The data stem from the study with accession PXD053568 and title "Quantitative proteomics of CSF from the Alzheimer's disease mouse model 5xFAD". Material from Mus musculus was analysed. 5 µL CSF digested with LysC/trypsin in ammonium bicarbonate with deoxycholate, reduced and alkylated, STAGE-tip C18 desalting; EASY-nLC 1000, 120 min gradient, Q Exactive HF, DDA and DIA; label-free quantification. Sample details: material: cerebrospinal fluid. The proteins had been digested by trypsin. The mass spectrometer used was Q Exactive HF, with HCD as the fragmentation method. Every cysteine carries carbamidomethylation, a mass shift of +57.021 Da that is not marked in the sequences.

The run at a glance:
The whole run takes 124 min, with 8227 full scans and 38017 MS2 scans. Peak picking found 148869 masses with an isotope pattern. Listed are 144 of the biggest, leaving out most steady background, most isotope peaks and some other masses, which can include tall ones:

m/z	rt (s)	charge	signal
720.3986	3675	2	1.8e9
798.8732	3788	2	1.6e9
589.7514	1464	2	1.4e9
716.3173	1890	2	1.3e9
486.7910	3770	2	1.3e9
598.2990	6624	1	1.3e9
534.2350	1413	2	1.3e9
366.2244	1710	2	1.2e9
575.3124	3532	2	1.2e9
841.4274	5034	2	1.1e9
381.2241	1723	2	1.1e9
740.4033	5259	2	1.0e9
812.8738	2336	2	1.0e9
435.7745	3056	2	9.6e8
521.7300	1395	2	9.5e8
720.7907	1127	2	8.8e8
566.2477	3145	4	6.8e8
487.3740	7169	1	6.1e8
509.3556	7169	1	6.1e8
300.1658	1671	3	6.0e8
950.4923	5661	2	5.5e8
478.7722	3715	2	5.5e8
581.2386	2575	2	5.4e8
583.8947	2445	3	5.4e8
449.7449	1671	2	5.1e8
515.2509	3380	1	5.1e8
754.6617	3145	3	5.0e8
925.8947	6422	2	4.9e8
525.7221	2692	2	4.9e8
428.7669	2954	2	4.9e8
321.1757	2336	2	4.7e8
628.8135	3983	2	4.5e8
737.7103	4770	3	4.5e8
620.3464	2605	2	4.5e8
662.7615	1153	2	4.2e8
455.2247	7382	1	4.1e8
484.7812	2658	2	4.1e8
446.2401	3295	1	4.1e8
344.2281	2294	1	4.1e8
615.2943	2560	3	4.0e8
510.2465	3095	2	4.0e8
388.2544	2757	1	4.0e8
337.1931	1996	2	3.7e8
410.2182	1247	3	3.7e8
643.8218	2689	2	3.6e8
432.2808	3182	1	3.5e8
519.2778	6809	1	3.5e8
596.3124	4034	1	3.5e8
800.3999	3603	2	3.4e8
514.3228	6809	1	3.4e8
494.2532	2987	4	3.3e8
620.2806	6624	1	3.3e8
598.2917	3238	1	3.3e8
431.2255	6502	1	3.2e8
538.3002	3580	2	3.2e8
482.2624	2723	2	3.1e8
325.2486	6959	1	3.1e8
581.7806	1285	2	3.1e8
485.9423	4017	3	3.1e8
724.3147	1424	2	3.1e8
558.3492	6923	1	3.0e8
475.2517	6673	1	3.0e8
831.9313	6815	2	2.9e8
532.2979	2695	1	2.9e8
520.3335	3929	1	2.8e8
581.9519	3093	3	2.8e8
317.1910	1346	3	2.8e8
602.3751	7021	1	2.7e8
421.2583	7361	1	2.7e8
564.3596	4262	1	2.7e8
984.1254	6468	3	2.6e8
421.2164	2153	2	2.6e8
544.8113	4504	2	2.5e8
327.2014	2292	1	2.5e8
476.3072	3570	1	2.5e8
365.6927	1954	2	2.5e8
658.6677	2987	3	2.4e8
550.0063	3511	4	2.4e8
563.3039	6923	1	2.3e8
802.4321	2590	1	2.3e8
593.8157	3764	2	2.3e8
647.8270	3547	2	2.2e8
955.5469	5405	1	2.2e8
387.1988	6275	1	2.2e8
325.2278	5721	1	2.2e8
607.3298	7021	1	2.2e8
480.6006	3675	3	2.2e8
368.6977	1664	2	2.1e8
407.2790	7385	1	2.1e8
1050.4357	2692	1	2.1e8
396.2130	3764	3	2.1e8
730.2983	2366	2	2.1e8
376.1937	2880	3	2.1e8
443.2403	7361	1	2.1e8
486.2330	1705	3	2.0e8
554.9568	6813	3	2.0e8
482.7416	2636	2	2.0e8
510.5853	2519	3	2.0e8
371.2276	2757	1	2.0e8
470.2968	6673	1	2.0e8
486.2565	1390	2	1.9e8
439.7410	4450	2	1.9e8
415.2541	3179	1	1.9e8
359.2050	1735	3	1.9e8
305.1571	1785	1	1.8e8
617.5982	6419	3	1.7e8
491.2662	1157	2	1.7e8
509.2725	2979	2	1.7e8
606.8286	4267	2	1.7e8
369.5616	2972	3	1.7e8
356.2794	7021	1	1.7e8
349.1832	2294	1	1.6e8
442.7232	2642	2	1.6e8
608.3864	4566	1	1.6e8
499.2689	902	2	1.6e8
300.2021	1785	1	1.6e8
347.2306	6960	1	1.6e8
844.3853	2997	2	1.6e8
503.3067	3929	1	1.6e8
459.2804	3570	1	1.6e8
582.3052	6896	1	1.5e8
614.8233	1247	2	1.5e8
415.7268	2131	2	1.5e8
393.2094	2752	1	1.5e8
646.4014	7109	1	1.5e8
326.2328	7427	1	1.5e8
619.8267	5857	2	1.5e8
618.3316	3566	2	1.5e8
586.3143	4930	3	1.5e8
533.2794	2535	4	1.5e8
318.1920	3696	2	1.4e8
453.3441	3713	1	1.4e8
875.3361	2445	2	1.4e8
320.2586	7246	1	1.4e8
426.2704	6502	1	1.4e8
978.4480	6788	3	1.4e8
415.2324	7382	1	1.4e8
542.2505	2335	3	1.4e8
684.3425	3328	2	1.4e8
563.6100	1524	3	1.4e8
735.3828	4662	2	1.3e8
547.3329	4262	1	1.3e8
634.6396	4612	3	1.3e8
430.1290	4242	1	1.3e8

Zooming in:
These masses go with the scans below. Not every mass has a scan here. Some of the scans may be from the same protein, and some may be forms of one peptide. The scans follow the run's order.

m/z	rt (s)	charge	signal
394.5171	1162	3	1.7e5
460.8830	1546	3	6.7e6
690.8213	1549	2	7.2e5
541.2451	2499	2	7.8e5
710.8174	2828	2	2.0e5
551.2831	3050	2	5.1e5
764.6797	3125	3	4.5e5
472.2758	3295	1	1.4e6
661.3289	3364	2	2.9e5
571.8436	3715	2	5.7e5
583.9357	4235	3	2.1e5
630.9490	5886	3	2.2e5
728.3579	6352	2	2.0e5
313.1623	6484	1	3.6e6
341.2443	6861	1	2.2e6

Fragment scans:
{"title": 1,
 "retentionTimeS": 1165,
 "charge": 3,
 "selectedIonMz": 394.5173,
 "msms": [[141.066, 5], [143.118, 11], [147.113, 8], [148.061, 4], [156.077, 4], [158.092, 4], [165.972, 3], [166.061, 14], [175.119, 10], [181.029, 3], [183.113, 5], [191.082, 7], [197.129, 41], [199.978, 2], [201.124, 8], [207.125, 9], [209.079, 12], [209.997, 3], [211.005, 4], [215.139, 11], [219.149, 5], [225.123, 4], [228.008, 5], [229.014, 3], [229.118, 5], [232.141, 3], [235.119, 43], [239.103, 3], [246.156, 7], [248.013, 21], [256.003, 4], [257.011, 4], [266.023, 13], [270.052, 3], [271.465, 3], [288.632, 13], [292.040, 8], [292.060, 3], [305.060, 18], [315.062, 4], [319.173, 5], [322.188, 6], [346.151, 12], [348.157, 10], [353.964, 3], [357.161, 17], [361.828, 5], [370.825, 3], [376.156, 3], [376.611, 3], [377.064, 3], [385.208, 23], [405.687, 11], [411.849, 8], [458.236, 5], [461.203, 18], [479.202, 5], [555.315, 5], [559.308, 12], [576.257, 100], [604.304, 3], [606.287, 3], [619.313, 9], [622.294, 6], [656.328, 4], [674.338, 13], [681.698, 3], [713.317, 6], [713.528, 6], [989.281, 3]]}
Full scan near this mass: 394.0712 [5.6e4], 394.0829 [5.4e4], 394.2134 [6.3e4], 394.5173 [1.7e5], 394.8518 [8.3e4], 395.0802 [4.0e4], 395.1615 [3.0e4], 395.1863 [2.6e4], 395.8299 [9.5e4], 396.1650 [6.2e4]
Annotated peaks: y1 +R = 175.119; y2 +G = 232.141; y3 +S = 319.173; y4 +C = 479.202; y5 +P = 576.257; y5²⁺ = 288.632; y6 +H = 713.317; y6²⁺ = 357.161; y7²⁺ +P = 405.687; b5 = 606.287; y1-NH3 = 158.092; y6-H2O²⁺ = 348.157; y8-H2O²⁺ = 461.203; b2-H2O = 225.123; a2 = 215.139
Leading candidate: ELEPHPCSGR, 99%

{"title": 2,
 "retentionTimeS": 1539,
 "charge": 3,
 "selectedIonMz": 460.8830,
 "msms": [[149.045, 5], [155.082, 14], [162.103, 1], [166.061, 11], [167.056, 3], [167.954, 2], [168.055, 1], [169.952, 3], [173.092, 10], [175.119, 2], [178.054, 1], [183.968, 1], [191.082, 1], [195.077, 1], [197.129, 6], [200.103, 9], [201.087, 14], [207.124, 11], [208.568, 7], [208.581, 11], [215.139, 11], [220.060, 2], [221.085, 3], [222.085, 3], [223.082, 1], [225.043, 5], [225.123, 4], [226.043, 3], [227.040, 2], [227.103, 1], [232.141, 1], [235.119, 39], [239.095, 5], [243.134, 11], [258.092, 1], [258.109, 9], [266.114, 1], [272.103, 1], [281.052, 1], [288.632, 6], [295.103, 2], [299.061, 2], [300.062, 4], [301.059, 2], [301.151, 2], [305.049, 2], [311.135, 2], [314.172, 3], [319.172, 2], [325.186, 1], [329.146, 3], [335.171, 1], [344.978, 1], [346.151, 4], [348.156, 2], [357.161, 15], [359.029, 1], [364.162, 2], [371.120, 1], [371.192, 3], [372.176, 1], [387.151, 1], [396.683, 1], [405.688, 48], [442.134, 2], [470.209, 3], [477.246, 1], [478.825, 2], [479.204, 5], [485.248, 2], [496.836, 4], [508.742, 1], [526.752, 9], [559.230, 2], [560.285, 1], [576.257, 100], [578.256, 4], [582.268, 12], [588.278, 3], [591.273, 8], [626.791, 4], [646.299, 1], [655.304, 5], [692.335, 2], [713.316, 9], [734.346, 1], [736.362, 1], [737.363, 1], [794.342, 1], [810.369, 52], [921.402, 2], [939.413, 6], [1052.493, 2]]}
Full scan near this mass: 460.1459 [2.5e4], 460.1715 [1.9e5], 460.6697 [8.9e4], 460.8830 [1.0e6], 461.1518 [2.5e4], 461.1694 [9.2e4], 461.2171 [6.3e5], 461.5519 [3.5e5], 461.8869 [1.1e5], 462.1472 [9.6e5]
Relative to scan 1, the neutral mass is about 199.10 Da heavier. Shared peaks include that scan's y2, y3, y4, y5, y5²⁺, y6, y6²⁺ and y7²⁺.
Annotated peaks: y1 +R = 175.119; y2 +G = 232.141; y3 +S = 319.172; y4 +C = 479.204; y5 +P = 576.257; y5²⁺ = 288.632; y6 +H = 713.316; y6²⁺ = 357.161; y7 +P = 810.369; y7²⁺ = 405.688; y8 +E = 939.413; y8²⁺ = 470.209; y9 +L = 1052.493; y9²⁺ = 526.752; y10²⁺ +E = 591.273; y11²⁺ +A = 626.791; y12²⁺ +G = 655.304; b3 +AGA = 200.103; b4 +E = 329.146; y5-NH3 = 559.230; y6-H2O²⁺ = 348.156; y7-H2O²⁺ = 396.683; y8-H2O = 921.402; y10-H2O²⁺ = 582.268; y12-H2O²⁺ = 646.299; b4-H2O = 311.135; a4 = 301.151; int(AE-CO) = 173.092; int(AE) = 201.087; int(PH-CO) = 207.124; int(EL-CO) = 215.139; int(EL-H2O) = 225.123; int(EP) = 227.103; int(PH) = 235.119; int(EL) = 243.134; int(PC) = 258.092; int(GAE) = 258.109; int(AEL) = 314.172; int(EPH-H2O) = 346.151; int(EPH) = 364.162; int(GAEL) = 371.192; int(ELE) = 372.176; int(LEPH) = 477.246
Leading candidate: AGAELEPHPCSGR, 99%

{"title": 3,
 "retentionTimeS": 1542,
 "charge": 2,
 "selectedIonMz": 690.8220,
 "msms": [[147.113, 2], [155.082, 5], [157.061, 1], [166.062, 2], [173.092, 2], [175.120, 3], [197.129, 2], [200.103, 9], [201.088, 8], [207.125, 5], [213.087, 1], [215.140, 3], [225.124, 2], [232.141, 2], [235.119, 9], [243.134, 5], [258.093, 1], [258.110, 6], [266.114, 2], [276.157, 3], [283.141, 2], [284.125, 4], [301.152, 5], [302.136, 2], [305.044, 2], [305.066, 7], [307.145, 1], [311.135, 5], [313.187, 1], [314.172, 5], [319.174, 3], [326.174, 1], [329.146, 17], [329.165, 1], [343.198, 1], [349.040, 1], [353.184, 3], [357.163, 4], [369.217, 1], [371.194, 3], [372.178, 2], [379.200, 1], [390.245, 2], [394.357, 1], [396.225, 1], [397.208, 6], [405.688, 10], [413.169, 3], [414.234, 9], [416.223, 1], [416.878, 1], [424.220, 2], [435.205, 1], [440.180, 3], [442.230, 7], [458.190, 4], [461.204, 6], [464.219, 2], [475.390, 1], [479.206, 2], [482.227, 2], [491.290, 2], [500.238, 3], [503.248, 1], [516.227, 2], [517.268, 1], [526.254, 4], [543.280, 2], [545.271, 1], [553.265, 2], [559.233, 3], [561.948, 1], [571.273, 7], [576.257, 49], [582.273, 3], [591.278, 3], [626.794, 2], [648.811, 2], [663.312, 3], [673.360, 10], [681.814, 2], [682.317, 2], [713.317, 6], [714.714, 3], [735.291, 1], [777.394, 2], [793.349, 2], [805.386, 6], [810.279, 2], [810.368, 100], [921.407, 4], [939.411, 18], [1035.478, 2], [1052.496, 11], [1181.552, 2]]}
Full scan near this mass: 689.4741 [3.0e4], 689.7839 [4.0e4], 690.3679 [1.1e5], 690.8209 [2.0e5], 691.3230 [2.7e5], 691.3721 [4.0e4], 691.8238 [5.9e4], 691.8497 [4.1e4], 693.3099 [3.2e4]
Same neutral mass as scan 2, in a different charge state and at about the same time. The peaks in common include scan 2's y6, y6²⁺, y7, y7²⁺, y8, y9, y10²⁺ and y11²⁺.
Annotated peaks: y1 +R = 175.120; y2 +G = 232.141; y3 +S = 319.174; y4 +C = 479.206; y5 +P = 576.257; y6 +H = 713.317; y6²⁺ = 357.163; y7 +P = 810.368; y7²⁺ = 405.688; y8 +E = 939.411; y9 +L = 1052.496; y10 +E = 1181.552; y10²⁺ = 591.278; y11²⁺ +A = 626.794; b3 +AGA = 200.103; b4 +E = 329.146; b5 +L = 442.230; b6 +E = 571.273; b8 +PH = 805.386; y5-NH3 = 559.233; y7-NH3 = 793.349; y8-H2O = 921.407; y8-H2O²⁺ = 461.204; y9-NH3 = 1035.478; y10-H2O²⁺ = 582.273; b4-H2O = 311.135; b5-H2O = 424.220; b6-H2O = 553.265; a4 = 301.152; a5 = 414.234; a6 = 543.280; a8 = 777.394; p-H2O²⁺ = 681.814; int(AE-CO) = 173.092; int(AE) = 201.088; int(PH-CO) = 207.125; int(EL-CO) = 215.140; int(EL-H2O) = 225.124; int(PH) = 235.119; int(EL) = 243.134; int(PC) = 258.093; int(GAE) = 258.110; int(AEL) = 314.172; int(GAEL) = 371.194; int(ELE) = 372.178; p-H2O²⁺ 13C = 682.317
Leading candidate: AGAELEPHPCSGR, 99%

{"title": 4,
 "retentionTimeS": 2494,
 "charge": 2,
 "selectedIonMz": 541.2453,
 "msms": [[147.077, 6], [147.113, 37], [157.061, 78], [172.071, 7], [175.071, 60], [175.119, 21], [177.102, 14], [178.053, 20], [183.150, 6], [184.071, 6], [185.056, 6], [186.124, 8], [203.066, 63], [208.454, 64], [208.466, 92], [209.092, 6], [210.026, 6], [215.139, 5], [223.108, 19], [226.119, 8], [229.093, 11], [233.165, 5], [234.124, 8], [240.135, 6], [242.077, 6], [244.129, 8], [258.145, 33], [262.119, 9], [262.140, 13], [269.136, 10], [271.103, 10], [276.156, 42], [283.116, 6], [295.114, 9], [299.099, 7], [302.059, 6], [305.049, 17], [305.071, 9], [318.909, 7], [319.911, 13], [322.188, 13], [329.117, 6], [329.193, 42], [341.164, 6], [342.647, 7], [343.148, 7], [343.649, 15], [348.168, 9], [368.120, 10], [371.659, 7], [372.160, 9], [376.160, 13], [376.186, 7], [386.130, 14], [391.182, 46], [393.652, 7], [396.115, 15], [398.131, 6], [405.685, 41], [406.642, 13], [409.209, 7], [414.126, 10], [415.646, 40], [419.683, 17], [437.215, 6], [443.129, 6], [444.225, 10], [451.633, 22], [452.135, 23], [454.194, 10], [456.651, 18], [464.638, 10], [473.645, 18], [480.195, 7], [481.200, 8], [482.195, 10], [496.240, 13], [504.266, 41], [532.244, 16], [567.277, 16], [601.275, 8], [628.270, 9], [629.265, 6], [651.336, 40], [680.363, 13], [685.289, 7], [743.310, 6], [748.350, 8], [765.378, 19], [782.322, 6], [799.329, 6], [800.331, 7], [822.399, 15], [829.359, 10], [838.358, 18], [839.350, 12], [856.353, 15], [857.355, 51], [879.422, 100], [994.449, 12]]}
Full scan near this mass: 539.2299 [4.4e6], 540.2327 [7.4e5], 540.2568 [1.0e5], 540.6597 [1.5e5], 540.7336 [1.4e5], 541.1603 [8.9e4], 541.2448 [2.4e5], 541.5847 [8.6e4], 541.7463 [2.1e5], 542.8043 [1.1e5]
Annotated peaks: y1 +K = 147.113; y2 +E = 276.156; y3 +D = 391.182; y4 +L = 504.266; y5 +F = 651.336; y6 +N = 765.378; y7 +G = 822.399; y8 +G = 879.422; y9 +D = 994.449; b2 +SD = 203.066; y2-H2O = 258.145; y6-NH3 = 748.350; b2-H2O = 185.056; b3-H2O = 242.077; b4-H2O = 299.099; b5-NH3 = 414.126; a2 = 175.071; p-H2O²⁺ = 532.244; int(GGN) = 229.093; int(GGNF) = 376.160; int(FLD) = 376.186
Leading candidate: SDGGNFLDEK, 99%

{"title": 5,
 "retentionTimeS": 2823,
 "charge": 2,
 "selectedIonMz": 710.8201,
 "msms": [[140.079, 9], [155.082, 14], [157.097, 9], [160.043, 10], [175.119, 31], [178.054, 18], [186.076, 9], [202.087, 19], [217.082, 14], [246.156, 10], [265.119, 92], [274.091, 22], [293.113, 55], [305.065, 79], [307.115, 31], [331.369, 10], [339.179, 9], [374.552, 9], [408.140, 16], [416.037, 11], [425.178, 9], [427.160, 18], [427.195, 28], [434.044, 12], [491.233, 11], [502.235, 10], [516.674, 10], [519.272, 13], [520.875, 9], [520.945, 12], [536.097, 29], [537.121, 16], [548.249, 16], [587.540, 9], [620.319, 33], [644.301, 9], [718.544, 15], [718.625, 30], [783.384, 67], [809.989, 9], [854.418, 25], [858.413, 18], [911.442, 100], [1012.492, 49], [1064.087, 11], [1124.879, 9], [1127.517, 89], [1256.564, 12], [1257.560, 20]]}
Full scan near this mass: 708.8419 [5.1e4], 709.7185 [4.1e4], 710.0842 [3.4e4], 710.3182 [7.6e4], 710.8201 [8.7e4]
Annotated peaks: y1 +R = 175.119; y2 +A = 246.156; y4 +CI = 519.272; y5 +T = 620.319; y6 +Y = 783.384; y7 +A = 854.418; y8 +G = 911.442; y9 +T = 1012.492; y10 +D = 1127.517; y11 +E = 1256.564; b2 +YE = 293.113; b3 +D = 408.140; a2 = 265.119; int(DT) = 217.082; y11 13C = 1257.560
Leading candidate: YEDTGAYTCIAR isolated at M+1, 99%

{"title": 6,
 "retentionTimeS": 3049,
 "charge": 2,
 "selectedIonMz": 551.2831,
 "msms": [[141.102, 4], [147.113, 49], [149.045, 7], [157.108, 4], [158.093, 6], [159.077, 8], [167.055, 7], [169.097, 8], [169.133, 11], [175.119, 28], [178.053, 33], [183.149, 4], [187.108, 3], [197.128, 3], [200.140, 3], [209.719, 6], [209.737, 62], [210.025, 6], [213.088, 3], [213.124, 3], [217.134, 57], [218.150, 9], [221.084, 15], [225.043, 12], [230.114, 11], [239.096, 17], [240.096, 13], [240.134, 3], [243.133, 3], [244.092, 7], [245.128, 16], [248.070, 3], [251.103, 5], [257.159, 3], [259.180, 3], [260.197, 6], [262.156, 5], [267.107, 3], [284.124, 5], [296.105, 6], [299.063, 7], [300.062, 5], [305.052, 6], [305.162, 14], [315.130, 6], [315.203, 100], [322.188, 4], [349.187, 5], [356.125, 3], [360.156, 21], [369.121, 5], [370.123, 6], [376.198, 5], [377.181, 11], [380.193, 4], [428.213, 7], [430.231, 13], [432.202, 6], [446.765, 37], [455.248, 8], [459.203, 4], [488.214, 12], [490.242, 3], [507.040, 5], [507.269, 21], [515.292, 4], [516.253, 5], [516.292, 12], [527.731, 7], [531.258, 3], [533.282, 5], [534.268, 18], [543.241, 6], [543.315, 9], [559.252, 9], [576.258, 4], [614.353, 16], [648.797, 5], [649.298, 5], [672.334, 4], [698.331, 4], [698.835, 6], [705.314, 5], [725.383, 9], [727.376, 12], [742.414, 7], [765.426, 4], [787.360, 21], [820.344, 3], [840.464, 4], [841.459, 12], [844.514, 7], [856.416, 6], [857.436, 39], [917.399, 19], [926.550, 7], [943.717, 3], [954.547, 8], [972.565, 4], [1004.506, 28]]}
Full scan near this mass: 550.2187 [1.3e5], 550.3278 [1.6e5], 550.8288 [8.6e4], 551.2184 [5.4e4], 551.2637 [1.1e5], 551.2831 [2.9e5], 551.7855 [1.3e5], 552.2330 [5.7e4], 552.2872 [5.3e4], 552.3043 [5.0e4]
Annotated peaks: y1 +K = 147.113; y2 +A = 218.150; y3 +P = 315.203; y4 +D = 430.231; y5 +L = 543.315; y6 +A = 614.353; y7 +Q = 742.414; y8 +D = 857.436; y9 +F = 1004.506; b2 +PF = 245.128; b3 +D = 360.156; b4 +Q = 488.214; b5 +A = 559.252; b6 +L = 672.334; b7 +D = 787.360; y2-H2O = 200.140; y7-NH3 = 725.383; a2 = 217.134; a5 = 531.258; int(DPA) = 284.124; int(DQA) = 315.130; int(DQAL) = 428.213
Leading candidate: PFDQALDPAK, 99%

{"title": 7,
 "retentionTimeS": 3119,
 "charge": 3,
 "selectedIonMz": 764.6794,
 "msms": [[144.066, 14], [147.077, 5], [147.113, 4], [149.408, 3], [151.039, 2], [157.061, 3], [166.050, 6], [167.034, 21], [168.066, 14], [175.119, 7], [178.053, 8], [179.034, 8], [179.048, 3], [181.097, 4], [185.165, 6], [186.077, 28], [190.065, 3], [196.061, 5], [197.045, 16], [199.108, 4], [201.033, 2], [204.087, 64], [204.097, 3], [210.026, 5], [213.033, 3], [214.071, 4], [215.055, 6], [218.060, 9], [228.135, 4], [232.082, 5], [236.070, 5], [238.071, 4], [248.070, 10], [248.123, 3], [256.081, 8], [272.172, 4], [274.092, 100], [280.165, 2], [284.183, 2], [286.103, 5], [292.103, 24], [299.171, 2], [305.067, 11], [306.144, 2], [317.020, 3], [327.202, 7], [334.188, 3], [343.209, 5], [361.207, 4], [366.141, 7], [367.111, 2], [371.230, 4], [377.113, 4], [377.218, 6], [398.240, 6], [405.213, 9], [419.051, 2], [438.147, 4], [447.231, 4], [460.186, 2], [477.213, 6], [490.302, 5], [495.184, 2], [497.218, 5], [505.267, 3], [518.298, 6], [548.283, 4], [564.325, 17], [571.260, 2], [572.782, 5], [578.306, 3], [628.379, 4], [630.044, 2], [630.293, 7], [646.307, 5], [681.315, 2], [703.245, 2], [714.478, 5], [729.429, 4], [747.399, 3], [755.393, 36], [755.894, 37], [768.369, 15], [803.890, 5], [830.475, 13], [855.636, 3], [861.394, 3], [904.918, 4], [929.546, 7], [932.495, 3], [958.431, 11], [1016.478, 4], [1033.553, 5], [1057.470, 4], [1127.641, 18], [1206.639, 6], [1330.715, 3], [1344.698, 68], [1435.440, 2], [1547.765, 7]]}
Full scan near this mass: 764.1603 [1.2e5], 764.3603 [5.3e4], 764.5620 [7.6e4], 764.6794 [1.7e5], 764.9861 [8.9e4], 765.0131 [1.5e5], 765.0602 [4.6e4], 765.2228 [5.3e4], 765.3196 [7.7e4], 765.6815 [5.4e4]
Annotated peaks: y1 +R = 175.119; y2 +P = 272.172; y3 +A = 343.209; y6 +TAL = 628.379; y7 +T = 729.429; y8 +T = 830.475; y9 +V = 929.546; y11 +PT = 1127.641; y11²⁺ = 564.325; b2 +GC = 218.060; b5-H2O = 497.218; a2 = 190.065; ox HexNAc fragment = 144.066; ox HexNAc-2H2O = 168.066; ox HexNAc-H2O = 186.077; ox HexNAc = 204.087; ox NeuAc-H2O = 274.092; ox NeuAc = 292.103; ox HexHexNAc = 366.141; Y0 = 1344.698; Y1 = 1547.765; int(PT-H2O) = 181.097; int(PT) = 199.108
Leading candidate: GCPTVTTTALAPR plus O-linked sugar of composition HexNAc1Hex1NeuAc2 (+947.323 Da), site not determined, 90%

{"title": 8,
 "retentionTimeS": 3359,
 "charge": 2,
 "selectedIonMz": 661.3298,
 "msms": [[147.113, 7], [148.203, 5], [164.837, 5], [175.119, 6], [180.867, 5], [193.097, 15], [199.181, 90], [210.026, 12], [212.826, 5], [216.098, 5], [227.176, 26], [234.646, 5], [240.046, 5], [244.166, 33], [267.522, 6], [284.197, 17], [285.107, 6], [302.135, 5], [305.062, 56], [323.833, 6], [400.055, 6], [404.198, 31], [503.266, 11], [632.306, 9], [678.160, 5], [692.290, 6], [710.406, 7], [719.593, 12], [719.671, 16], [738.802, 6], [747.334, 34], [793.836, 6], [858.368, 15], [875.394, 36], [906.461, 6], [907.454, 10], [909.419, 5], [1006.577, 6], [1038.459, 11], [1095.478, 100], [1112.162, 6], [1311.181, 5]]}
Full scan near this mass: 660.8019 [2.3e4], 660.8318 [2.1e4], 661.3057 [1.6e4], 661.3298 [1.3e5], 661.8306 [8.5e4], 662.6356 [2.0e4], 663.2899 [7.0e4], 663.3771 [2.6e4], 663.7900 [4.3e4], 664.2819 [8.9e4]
Annotated peaks: y1 +K = 147.113; y2 +P = 244.166; y3 +C = 404.198; y4 +V = 503.266; y5 +E = 632.306; y6 +D = 747.334; y7 +Q = 875.394; y8 +Y = 1038.459; y9 +G = 1095.478; b2 +LL = 227.176; b3 +G = 284.197; y7-NH3 = 858.368; a2 = 199.181
Leading candidate: LLGYQDEVCPK, 99%

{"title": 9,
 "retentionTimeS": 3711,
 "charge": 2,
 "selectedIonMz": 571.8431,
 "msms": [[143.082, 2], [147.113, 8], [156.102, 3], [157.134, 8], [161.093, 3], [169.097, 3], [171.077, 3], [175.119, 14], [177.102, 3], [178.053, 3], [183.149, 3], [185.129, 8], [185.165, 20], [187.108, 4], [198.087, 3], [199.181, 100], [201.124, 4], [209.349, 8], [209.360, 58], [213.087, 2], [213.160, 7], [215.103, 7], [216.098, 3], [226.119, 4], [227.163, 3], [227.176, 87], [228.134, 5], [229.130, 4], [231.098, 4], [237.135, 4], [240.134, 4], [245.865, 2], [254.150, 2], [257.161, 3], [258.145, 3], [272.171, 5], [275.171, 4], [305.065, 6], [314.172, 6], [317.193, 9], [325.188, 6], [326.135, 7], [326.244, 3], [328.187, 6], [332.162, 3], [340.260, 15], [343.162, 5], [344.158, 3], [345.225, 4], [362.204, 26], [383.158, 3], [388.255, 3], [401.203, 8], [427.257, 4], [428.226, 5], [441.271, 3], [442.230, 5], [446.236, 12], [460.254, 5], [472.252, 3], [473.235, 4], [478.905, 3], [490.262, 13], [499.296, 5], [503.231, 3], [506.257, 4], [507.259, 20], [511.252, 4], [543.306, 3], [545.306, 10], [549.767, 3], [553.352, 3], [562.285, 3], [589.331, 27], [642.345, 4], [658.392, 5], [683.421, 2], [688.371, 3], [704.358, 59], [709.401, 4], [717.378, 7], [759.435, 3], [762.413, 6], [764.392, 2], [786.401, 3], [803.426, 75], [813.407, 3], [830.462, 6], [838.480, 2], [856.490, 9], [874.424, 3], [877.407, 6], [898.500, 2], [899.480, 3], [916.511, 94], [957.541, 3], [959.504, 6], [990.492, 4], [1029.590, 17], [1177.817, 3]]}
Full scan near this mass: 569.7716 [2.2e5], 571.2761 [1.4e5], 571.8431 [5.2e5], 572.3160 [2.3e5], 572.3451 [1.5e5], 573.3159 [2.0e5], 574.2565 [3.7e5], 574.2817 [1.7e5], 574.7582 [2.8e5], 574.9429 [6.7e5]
Annotated peaks: y1 +K = 147.113; y2 +Q = 275.171; y3 +S = 362.204; y4 +Q = 490.262; y5 +V = 589.331; y6 +D = 704.358; y7 +V = 803.426; y8 +I = 916.511; y9 +L = 1029.590; b2 +IL = 227.176; b3 +I = 340.260; y2-H2O = 257.161; y2-NH3 = 258.145; y4-H2O = 472.252; y4-NH3 = 473.235; y7-NH3 = 786.401; y8-H2O = 898.500; y8-NH3 = 899.480; a2 = 199.181; int(IV-CO) = 185.165; int(VD-CO) = 187.108; int(QS-H2O) = 198.087; int(IV) = 213.160; int(VD) = 215.103; int(QS) = 216.098; int(VQ) = 228.134; int(LIV) = 326.244; int(IVD) = 328.187; int(DVQ) = 343.162; int(QSQ) = 344.158; int(LIVD) = 441.271; int(VDVQ) = 442.230
Leading candidate: ILIVDVQSQK, 99%
Probable co-eluting peptide: LAELEEALQK [z=2] - b2 = 185.129; b3 = 314.172; y3 = 388.255; b4 = 427.257; y6 = 717.378; y7 = 830.462; y8 = 959.504

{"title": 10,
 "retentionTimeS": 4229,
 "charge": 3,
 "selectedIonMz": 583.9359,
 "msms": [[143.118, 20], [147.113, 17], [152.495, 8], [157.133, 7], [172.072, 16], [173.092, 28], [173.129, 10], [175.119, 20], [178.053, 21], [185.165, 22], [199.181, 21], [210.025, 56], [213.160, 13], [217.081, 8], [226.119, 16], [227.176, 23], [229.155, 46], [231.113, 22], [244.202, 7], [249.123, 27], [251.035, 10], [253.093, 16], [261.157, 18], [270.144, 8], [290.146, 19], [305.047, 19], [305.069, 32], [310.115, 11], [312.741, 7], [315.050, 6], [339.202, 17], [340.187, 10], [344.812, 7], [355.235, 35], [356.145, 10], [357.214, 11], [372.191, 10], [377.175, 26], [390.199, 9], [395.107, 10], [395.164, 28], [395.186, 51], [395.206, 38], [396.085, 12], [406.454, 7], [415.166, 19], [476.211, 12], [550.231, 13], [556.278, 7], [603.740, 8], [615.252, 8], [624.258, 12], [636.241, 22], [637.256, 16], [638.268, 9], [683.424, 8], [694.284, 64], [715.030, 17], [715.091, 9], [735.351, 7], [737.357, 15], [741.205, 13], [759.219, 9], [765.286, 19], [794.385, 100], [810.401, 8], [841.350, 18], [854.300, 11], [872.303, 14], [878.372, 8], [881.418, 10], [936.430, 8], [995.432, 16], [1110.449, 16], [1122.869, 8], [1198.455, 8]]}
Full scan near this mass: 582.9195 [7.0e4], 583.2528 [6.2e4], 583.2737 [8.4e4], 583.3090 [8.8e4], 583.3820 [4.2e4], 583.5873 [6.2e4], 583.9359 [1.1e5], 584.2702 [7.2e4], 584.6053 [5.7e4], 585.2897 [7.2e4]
Annotated peaks: y1 +K = 147.113; y2 +N = 261.157; y4 +CE = 550.231; y5 +S = 637.256; y6 +G = 694.284; y7 +F = 841.350; y9 +GP = 995.432; y10 +D = 1110.449; y11²⁺ +H = 624.258; y13²⁺ +LI = 737.357; b3 +EFL = 390.199; y11-H2O²⁺ = 615.252; b3-H2O = 372.191; b7-H2O = 794.385; a2 = 249.123; int(HDG) = 310.115
Leading candidate: EFLIHDGPFGSCENK, 99%

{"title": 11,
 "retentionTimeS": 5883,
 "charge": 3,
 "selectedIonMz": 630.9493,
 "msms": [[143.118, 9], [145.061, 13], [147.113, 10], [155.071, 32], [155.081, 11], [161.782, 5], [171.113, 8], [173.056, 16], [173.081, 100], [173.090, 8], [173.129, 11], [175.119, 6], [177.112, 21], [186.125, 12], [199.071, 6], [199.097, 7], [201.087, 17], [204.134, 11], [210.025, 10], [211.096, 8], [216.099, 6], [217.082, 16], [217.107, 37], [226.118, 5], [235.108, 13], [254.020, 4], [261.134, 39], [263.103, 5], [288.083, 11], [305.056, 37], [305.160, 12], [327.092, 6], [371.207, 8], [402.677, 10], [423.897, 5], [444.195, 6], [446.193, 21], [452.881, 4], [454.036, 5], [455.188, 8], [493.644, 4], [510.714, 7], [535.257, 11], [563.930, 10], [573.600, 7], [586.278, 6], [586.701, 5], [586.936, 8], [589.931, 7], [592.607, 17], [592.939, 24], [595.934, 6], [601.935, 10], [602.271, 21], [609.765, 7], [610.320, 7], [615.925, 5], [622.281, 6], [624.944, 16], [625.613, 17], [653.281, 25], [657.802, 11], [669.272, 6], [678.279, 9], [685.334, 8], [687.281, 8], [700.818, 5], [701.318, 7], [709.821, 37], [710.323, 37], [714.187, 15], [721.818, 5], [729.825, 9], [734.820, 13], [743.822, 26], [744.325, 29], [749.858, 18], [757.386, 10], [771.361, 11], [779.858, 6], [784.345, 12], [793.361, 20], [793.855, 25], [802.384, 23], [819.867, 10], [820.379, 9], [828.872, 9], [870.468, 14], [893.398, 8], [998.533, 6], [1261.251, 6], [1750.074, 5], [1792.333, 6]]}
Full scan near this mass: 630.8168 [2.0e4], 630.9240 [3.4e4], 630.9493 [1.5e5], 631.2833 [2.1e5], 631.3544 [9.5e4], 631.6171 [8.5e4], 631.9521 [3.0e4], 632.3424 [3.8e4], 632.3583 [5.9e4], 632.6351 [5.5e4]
Annotated peaks: y15²⁺ = 802.384; y15³⁺ = 535.257; y16³⁺ +D = 573.600; y17³⁺ +G = 592.607; b2 +DG = 173.056; b3 +D = 288.083; b6 +GKI = 586.278; b9²⁺ +GVE[+37.9469] = 455.188; b13²⁺ = 687.281; b14²⁺ +L = 743.822; b15²⁺ +V = 793.361; b16²⁺ +A = 828.872; b17²⁺ +E = 893.398; y2-H2O = 217.082; y15-NH3²⁺ = 793.855; b4-H2O = 327.092; b13-H2O²⁺ = 678.279; b14-H2O²⁺ = 734.820; b15-H2O²⁺ = 784.345; b16-H2O²⁺ = 819.867; a2 = 145.061; p-H2O³⁺ = 624.944; y17³⁺ 13C = 592.939; b14²⁺ 13C = 744.325
Leading candidate: DGDGKIGVEEFSTLVAES plus a calcium ion in place of two protons (+37.947 Da), site not determined, 90%

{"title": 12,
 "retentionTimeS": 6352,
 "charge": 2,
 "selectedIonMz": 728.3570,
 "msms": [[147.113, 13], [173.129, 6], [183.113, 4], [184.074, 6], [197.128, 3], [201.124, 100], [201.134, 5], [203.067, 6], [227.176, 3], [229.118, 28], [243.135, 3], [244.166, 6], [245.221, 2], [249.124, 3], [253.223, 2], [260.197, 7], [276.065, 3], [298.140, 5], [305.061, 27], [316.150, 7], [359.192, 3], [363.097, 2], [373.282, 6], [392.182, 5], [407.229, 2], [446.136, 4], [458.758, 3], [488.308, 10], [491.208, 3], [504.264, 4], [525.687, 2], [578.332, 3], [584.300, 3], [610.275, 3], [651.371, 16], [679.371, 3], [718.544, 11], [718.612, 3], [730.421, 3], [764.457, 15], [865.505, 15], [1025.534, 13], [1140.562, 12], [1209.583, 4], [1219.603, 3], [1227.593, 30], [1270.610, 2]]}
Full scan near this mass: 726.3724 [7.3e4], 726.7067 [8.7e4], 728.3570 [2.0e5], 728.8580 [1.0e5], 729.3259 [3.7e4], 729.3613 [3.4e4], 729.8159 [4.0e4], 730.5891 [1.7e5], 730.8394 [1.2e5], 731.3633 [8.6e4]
Annotated peaks: y1 +K = 147.113; y2 +L = 260.197; y3 +L = 373.282; y4 +D = 488.308; y5 +Y = 651.371; y6 +L = 764.457; y7 +T = 865.505; y8 +C = 1025.534; y9 +D = 1140.562; y10 +S = 1227.593; b2 +DL = 229.118; b3 +S = 316.150; y8-H2O²⁺ = 504.264; y10-H2O = 1209.583; b3-H2O = 298.140; a2 = 201.124; int(SD) = 203.067; int(LL) = 227.176; int(DC) = 276.065; int(SDC) = 363.097; int(LYD) = 392.182
Leading candidate: DLSDCTLYDLLK, 99%

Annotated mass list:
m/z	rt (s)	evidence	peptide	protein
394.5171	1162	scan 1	ELEPHPCSGR	Hcrt
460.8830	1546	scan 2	AGAELEPHPCSGR	Hcrt
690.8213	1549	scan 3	AGAELEPHPCSGR	Hcrt
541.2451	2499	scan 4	SDGGNFLDEK	Spock3
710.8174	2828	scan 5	YEDTGAYTCIAR isolated at M+1	Fstl5
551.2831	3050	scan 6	PFDQALDPAK	Spock3
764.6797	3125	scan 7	GCPTVTTTALAPR + O-linked sugar of composition HexNAc1Hex1NeuAc2 (+947.323 Da) (site open)	Hcrt
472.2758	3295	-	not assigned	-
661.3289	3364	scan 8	LLGYQDEVCPK	Fstl5
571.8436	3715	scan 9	ILIVDVQSQK	Fstl5
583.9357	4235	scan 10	EFLIHDGPFGSCENK	Fstl5
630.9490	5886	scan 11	DGDGKIGVEEFSTLVAES plus a calcium ion in place of two protons (+37.947 Da), site not determined	Pvalb
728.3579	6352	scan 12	DLSDCTLYDLLK	Fstl5
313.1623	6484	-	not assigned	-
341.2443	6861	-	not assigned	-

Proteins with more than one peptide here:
- Scans 1, 2, 3 and 7: 3 peptides of Hypocretin neuropeptide precursor (Hcrt, O55241). These scans cover residues 100-125 of its 130 residues.
- Scans 4 and 6: 2 peptides of Testican-3 (Spock3, Q8BKV0). These scans cover residues 33-42 and 78-87 of its 436 residues.
- Scans 5, 8, 9, 10 and 12: 5 peptides of Follistatin-related protein 5 (Fstl5, Q8BFR2). These scans cover residues 54-68, 212-223, 405-416, 482-492 and 524-533 of its 847 residues.